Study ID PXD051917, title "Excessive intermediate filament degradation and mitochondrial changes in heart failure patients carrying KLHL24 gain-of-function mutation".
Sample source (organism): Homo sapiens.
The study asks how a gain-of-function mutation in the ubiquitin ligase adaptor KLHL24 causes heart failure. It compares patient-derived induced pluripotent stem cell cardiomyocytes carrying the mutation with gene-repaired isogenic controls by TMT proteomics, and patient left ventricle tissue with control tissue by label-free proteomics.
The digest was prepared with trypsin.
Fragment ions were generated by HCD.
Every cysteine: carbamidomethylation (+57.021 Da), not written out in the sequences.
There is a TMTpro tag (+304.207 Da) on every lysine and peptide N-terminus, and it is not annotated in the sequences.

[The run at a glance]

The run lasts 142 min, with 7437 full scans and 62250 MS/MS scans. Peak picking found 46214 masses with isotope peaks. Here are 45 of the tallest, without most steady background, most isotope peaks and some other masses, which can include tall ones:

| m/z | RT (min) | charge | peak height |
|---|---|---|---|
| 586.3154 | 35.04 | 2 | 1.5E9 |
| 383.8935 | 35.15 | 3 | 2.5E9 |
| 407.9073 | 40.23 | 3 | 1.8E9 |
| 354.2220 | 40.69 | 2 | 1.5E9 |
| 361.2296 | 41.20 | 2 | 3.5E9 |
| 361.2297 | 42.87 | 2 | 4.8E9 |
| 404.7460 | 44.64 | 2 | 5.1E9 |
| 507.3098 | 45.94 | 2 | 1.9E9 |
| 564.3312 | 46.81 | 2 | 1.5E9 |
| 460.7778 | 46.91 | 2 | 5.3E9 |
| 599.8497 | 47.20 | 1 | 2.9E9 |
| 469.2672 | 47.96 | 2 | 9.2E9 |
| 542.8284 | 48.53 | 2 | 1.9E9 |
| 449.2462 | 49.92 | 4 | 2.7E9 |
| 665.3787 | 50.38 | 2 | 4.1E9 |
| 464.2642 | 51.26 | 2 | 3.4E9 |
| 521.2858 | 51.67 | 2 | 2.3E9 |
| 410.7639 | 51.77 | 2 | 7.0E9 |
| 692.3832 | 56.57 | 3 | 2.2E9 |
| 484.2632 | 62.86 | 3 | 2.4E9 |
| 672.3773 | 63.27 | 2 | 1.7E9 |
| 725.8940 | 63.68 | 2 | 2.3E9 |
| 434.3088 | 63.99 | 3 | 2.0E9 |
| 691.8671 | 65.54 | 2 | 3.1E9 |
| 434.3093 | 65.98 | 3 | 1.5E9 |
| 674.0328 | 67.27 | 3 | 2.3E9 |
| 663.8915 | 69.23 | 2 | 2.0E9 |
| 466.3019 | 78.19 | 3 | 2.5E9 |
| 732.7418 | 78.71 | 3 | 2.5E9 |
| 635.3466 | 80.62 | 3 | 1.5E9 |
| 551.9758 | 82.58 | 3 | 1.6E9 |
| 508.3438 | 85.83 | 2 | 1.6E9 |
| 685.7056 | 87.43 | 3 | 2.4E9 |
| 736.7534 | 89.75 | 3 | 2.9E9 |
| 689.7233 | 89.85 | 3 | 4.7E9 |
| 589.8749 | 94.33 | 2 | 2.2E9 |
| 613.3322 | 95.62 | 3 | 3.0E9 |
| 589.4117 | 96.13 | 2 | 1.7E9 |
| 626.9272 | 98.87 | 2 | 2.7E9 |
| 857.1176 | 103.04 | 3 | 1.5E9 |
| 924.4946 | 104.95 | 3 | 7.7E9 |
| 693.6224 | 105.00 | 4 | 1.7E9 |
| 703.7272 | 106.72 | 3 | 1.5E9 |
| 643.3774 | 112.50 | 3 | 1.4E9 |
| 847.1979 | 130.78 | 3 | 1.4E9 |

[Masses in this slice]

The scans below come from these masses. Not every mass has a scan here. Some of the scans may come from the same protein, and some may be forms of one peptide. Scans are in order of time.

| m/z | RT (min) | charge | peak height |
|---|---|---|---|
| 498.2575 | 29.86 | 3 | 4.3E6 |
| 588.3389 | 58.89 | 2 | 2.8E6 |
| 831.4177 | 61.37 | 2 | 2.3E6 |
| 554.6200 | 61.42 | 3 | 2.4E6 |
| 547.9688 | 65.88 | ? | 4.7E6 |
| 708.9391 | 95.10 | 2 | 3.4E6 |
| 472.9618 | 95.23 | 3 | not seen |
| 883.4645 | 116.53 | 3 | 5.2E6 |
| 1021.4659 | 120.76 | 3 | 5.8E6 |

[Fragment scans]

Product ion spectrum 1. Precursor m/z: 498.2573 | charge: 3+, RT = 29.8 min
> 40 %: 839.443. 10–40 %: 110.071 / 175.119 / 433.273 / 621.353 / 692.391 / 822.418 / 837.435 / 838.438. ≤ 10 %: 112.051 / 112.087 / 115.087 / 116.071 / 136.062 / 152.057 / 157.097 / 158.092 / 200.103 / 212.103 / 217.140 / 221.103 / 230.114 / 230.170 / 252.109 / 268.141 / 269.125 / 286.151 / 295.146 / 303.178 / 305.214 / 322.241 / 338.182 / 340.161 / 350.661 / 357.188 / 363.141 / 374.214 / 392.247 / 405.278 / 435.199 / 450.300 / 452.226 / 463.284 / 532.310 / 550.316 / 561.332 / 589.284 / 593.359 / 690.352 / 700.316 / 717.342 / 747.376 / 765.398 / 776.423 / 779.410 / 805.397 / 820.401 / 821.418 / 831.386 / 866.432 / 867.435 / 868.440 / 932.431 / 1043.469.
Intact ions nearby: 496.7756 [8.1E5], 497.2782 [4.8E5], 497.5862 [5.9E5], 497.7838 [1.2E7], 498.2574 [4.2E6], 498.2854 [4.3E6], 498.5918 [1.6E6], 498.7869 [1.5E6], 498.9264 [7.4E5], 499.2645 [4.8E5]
Hits: {"QQTNQHNYR": "very strong, 99%"}
From: PH-interacting protein (PHIP, Q8WWQ0)
Annotated peaks: 110.071 is immonium H | 112.087 is immonium R-NH3 | 158.092 is y1-NH3 | 175.119 is y1 | 295.146 is y4^2 | 305.214 is whole tag | 338.182 is y2 | 350.661 is y5-NH3^2 | 405.278 is a1 | 433.273 is b1 | 435.199 is y3-NH3 | 452.226 is y3 | 561.332 is b2 | 589.284 is y4 | 700.316 is y5-NH3 | 717.342 is y5 | 776.423 is b4 | 831.386 is y6 | 932.431 is y7 | 1043.469 is y8-NH3

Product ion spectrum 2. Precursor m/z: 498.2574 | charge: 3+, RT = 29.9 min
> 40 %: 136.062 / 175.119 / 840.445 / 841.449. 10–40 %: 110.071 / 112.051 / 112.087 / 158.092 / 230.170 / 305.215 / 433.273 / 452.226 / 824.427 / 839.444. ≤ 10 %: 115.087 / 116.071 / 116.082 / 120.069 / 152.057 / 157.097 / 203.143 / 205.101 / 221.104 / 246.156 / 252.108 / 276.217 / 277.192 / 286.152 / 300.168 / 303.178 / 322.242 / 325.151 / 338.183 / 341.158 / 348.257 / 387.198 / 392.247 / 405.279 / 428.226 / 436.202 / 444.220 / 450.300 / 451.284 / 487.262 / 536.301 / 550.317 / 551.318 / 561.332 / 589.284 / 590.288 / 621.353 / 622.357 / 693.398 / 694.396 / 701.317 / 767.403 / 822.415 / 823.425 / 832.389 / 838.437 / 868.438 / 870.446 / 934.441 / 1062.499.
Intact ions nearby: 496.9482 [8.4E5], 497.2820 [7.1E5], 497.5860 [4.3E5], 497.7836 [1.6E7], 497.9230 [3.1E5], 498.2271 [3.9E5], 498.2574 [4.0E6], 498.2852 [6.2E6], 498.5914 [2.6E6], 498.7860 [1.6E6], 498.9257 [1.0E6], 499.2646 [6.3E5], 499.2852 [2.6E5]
The same precursor as scan 1 and at about the same time. Recurring here: scan 1's b1, b2, y1, y2, y3 and y4.
Hits: {"QQTNQHNYR": "very strong, 99%"}
From: PH-interacting protein (PHIP, Q8WWQ0)
Annotated peaks: 110.071 is immonium H | 112.087 is immonium R-NH3 | 158.092 is y1-NH3 | 175.119 is y1 | 305.215 is whole tag | 338.183 is y2 | 405.279 is a1 | 433.273 is b1 | 452.226 is y3 | 561.332 is b2 | 589.284 is y4

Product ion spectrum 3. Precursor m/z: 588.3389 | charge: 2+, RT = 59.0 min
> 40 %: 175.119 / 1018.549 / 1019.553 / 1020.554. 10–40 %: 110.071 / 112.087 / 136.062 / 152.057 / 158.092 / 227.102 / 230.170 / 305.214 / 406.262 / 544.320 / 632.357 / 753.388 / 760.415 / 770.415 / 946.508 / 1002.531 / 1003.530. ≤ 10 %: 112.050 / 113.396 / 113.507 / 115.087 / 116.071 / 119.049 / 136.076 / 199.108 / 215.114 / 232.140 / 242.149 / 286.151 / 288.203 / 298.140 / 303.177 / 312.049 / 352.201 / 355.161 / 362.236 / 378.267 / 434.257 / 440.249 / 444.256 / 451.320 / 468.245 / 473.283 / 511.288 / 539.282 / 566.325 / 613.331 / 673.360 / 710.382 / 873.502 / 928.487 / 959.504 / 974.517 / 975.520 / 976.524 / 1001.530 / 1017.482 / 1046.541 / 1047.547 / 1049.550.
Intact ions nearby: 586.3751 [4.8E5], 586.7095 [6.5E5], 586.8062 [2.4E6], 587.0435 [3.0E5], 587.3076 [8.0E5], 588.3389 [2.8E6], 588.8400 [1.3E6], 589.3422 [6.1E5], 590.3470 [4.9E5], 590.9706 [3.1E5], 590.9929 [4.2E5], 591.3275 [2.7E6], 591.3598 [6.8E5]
Hits: {"TPEAGLAGR": "very strong, 99%"}
From: Filamin-binding LIM protein 1 (FBLIM1, Q8WUP2)
Annotated peaks: 112.087 is immonium R-NH3 | 158.092 is y1-NH3 | 175.119 is y1 | 215.114 is y2-NH3 | 232.140 is y2 | 242.149 is int(AGL) | 286.151 is y3-NH3 | 298.140 is int(PEA) | 303.177 is y3 | 305.214 is whole tag | 355.161 is int(PEAG) | 378.267 is a1 | 406.262 is b1 | 468.245 is int(PEAGL) | 473.283 is y5 | 539.282 is int(PEAGLA) | 544.320 is y6 | 632.357 is b3 | 673.360 is y7 | 753.388 is y8-NH3 | 760.415 is b5 | 770.415 is y8 | 873.502 is b6

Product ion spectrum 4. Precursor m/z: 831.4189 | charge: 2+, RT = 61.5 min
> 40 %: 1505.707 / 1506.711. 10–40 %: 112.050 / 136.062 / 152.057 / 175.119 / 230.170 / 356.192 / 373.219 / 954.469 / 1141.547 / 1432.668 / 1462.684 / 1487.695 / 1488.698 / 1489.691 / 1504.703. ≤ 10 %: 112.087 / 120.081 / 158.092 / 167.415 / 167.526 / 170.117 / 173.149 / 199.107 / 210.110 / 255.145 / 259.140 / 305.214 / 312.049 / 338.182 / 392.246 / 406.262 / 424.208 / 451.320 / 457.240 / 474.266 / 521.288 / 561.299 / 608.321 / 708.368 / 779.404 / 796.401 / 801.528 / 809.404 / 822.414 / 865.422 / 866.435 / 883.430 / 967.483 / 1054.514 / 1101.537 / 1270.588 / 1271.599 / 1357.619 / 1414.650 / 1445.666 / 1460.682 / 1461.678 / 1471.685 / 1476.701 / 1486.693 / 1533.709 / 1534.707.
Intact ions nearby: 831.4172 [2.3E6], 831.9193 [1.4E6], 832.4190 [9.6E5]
Hits: {"SESSTSAFSTPTR": "very strong, 99%"}
From: PH-interacting protein (PHIP, Q8WWQ0)
Annotated peaks: 112.087 is immonium R-NH3 | 120.081 is immonium F | 158.092 is y1-NH3 | 175.119 is y1 | 259.140 is y2-NH3 | 305.214 is whole tag | 356.192 is y3-NH3 | 373.219 is y3 | 392.246 is b1 | 457.240 is y4-NH3 | 474.266 is y4 | 521.288 is b2 | 561.299 is y5 | 608.321 is b3 | 708.368 is y6 | 779.404 is y7 | 796.401 is b5 | 822.414 is parent-H2O^2 | 865.422 is b6-H2O | 866.435 is y8 | 883.430 is b6 | 954.469 is b7 | 967.483 is y9 | 1054.514 is y10 | 1101.537 is b8 | 1141.547 is y11 | 1270.588 is y12 | 1271.599 is b10-H2O

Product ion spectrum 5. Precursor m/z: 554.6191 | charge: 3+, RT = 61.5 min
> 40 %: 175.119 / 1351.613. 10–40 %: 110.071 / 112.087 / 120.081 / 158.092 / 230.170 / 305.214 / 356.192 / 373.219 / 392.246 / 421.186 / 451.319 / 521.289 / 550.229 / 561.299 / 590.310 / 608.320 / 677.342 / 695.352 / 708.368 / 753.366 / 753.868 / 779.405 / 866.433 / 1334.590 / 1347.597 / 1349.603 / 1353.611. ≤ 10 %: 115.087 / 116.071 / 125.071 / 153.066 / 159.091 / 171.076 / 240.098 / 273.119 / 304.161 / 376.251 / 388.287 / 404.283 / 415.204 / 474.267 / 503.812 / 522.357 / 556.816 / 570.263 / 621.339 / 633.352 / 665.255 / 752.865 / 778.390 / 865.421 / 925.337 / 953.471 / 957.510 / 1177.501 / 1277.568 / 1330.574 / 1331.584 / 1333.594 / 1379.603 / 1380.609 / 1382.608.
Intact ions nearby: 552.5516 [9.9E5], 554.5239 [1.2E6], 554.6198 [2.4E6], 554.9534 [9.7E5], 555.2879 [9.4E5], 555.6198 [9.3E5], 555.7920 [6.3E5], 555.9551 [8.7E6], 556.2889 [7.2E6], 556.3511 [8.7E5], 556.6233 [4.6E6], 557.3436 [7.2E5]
Same neutral mass as scan 4, at another charge and at about the same time. The peaks in common include scan 4's b3, y1, y3, y4, y5, y6, y7 and y8.
Hits: {"SESSTSAFSTPTR": "strong, 90%"}
From: PH-interacting protein (PHIP, Q8WWQ0)
Annotated peaks: 112.087 is immonium R-NH3 | 120.081 is immonium F | 158.092 is y1-NH3 | 175.119 is y1 | 305.214 is whole tag | 356.192 is y3-NH3 | 373.219 is y3 | 392.246 is b1 | 474.267 is y4 | 521.289 is b2 | 561.299 is y5 | 590.310 is b3-H2O | 608.320 is b3 | 677.342 is b4-H2O | 695.352 is b4 | 708.368 is y6 | 778.390 is b5-H2O | 779.405 is y7 | 865.421 is b6-H2O | 866.433 is y8

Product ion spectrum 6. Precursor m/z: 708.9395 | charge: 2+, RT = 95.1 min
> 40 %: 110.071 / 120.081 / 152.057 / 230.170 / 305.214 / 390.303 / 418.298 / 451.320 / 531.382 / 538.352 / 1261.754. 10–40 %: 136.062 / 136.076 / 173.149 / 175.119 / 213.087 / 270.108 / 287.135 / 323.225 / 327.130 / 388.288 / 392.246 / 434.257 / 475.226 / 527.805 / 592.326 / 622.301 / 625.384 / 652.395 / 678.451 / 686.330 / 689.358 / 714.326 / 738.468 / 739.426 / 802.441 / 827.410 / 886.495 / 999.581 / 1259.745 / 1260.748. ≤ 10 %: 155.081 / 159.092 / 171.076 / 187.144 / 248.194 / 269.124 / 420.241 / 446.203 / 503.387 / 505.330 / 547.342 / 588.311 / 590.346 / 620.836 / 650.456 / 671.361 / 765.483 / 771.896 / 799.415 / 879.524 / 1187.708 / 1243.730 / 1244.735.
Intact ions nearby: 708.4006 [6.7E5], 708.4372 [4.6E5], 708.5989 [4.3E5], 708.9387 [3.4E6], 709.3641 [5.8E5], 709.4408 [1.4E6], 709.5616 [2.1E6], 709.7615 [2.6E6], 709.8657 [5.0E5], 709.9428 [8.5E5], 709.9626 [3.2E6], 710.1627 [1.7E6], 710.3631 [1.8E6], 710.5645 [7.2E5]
Hits: {"LIFSNSK": "very strong, 99%"}
From: PH-interacting protein (PHIP, Q8WWQ0)
Annotated peaks: 120.081 is immonium F | 305.214 is whole tag | 390.303 is a1 | 418.298 is b1 | 451.320 is y1 | 503.387 is a2 | 531.382 is b2 | 538.352 is y2 | 650.456 is a3 | 652.395 is y3 | 678.451 is b3 | 739.426 is y4 | 765.483 is b4 | 879.524 is b5 | 886.495 is y5 | 999.581 is y6

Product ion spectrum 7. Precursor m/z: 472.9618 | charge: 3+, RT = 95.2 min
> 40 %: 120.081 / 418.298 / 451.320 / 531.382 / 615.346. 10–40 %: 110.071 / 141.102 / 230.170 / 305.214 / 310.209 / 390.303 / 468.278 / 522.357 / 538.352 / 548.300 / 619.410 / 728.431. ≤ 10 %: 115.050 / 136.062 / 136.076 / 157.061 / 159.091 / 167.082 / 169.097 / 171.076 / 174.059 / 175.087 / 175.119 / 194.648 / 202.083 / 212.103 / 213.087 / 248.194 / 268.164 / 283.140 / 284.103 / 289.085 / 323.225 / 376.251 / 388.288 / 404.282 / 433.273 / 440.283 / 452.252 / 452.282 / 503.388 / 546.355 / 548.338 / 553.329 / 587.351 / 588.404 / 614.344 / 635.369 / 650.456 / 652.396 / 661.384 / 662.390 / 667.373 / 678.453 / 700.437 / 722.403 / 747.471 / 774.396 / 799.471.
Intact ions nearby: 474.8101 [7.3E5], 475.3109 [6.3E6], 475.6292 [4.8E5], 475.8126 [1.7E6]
Same neutral mass as scan 6, at another charge and at about the same time. The peaks in common include that scan's b1, b2, b3, y1, y2 and y3.
Hits: {"LIFSNSK": "strong, 95%"}
From: PH-interacting protein (PHIP, Q8WWQ0)
Annotated peaks: 120.081 is immonium F | 202.083 is int(SN) | 305.214 is whole tag | 390.303 is a1 | 418.298 is b1 | 451.320 is y1 | 503.388 is a2 | 531.382 is b2 | 538.352 is y2 | 635.369 is y3-NH3 | 650.456 is a3 | 652.396 is y3 | 678.453 is b3 | 722.403 is y4-NH3 | 747.471 is b4-H2O

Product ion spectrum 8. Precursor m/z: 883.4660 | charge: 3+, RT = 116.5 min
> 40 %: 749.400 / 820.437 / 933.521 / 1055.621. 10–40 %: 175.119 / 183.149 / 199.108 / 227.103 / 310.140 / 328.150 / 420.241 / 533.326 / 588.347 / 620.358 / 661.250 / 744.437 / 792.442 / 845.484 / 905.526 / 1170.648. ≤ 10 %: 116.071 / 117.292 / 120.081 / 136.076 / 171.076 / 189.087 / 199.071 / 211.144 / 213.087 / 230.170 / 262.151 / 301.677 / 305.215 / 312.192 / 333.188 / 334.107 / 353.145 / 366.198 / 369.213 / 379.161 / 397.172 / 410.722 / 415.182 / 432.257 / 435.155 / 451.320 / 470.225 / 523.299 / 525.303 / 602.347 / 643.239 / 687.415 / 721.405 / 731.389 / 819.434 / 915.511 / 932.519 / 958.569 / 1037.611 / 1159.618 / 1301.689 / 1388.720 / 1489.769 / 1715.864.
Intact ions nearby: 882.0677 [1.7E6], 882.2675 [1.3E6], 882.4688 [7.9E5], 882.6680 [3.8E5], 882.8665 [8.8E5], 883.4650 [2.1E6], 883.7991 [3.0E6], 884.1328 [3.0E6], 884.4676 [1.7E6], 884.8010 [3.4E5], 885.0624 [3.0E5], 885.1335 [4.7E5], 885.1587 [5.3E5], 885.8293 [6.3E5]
Hits: {"DLSEALPETSMDPITGVGVVASR": "very strong, 99%"}
From: Multivesicular body subunit 12B (MVB12B, Q9H7P6)
Annotated peaks: 171.076 is int(TS-H2O) | 175.119 is y1 | 183.149 is int(LP-CO) | 189.087 is int(TS) | 199.108 is int(PE-CO) | 211.144 is int(LP) | 213.087 is int(DP) | 227.103 is int(PE) | 262.151 is y2 | 305.215 is whole tag | 310.140 is int(PET-H2O) | 312.192 is int(PIT) | 328.150 is int(PET) | 333.188 is y3 | 334.107 is int(SMD) | 369.213 is int(PITG) | 415.182 is int(PETS) | 420.241 is b1 | 432.257 is y4 | 435.155 is int(TSMD) | 525.303 is int(PITGVG) | 533.326 is b2 | 588.347 is y6 | 602.347 is b3-H2O | 620.358 is b3 | 661.250 is int(PETSMD) | 687.415 is y7 | 721.405 is a4 | 731.389 is b4-H2O | 744.437 is y8 | 749.400 is b4 | 792.442 is a5 | 820.437 is b5 | 845.484 is y9 | 905.526 is a6 | 915.511 is b6-H2O | 933.521 is b6 | 958.569 is y10 | 1037.611 is y11-H2O | 1055.621 is y11 | 1159.618 is b8 | 1170.648 is y12 | 1301.689 is y13 | 1388.720 is y14 | 1489.769 is y15 | 1715.864 is y17

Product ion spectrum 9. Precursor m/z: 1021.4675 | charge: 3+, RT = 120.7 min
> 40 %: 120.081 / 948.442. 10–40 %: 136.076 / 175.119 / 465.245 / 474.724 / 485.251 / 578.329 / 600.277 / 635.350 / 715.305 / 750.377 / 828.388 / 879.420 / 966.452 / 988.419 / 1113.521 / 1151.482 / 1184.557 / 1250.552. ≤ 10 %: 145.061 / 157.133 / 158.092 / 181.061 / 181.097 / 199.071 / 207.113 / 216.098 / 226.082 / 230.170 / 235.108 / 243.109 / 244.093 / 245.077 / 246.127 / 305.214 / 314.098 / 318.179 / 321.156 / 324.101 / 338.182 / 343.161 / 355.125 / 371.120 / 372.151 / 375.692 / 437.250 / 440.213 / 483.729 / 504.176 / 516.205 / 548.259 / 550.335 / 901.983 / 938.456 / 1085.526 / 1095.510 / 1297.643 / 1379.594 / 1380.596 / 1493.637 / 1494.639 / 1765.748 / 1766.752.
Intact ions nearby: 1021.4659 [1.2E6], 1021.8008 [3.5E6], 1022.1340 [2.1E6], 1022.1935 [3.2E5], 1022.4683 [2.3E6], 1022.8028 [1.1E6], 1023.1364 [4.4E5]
Hits: {"CIGDESFALGSQNEVYCLDDFYR": "very strong, 99%"}
From: Filamin-binding LIM protein 1 (FBLIM1, Q8WUP2)
Annotated peaks: 120.081 is immonium F | 136.076 is immonium Y | 145.061 is int(GS) | 158.092 is y1-NH3 | 175.119 is y1 | 207.113 is int(SF-CO) | 216.098 is int(SQ) | 226.082 is int(NE-H2O) | 235.108 is int(SF) | 243.109 is int(QN) | 244.093 is int(NE) | 245.077 is int(DE) | 305.214 is whole tag | 321.156 is y2-NH3 | 324.101 is int(YC) | 338.182 is y2 | 343.161 is int(NEV) | 372.151 is int(QNE) | 437.250 is a1 | 465.245 is b1 | 485.251 is y3 | 504.176 is int(CLDD) | 550.335 is a2 | 578.329 is b2 | 600.277 is y4 | 635.350 is b3 | 715.305 is y5 | 750.377 is b4 | 828.388 is y6 | 879.420 is b5 | 938.456 is a6 | 948.442 is b6-H2O | 966.452 is b6 | 988.419 is y7 | 1085.526 is a7 | 1095.510 is b7-H2O | 1113.521 is b7 | 1151.482 is y8 | 1184.557 is b8 | 1250.552 is y9 | 1297.643 is b9 | 1379.594 is y10 | 1380.596 is y10 isotope | 1493.637 is y11 | 1494.639 is y11 isotope | 1765.748 is y14 | 1766.752 is y14 isotope

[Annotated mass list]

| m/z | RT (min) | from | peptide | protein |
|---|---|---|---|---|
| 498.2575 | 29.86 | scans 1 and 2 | QQTNQHNYR | PHIP |
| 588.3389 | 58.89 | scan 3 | TPEAGLAGR | FBLIM1 |
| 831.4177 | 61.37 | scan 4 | SESSTSAFSTPTR | PHIP |
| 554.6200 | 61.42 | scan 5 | SESSTSAFSTPTR | PHIP |
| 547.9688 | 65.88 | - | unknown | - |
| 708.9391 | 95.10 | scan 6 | LIFSNSK | PHIP |
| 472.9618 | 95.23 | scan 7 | LIFSNSK | PHIP |
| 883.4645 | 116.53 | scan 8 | DLSEALPETSMDPITGVGVVASR | MVB12B |
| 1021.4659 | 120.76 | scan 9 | CIGDESFALGSQNEVYCLDDFYR | FBLIM1 |

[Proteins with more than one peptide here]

- Scans 1, 2, 4, 5, 6 and 7: 3 peptides of PH-interacting protein (PHIP, Q8WWQ0). These scans cover residues 789-797, 1387-1393 and 1471-1483 of its 1821 residues.
- Scans 3 and 9: 2 peptides of Filamin-binding LIM protein 1 (FBLIM1, Q8WUP2). These scans cover residues 51-59 and 275-297 of its 373 residues.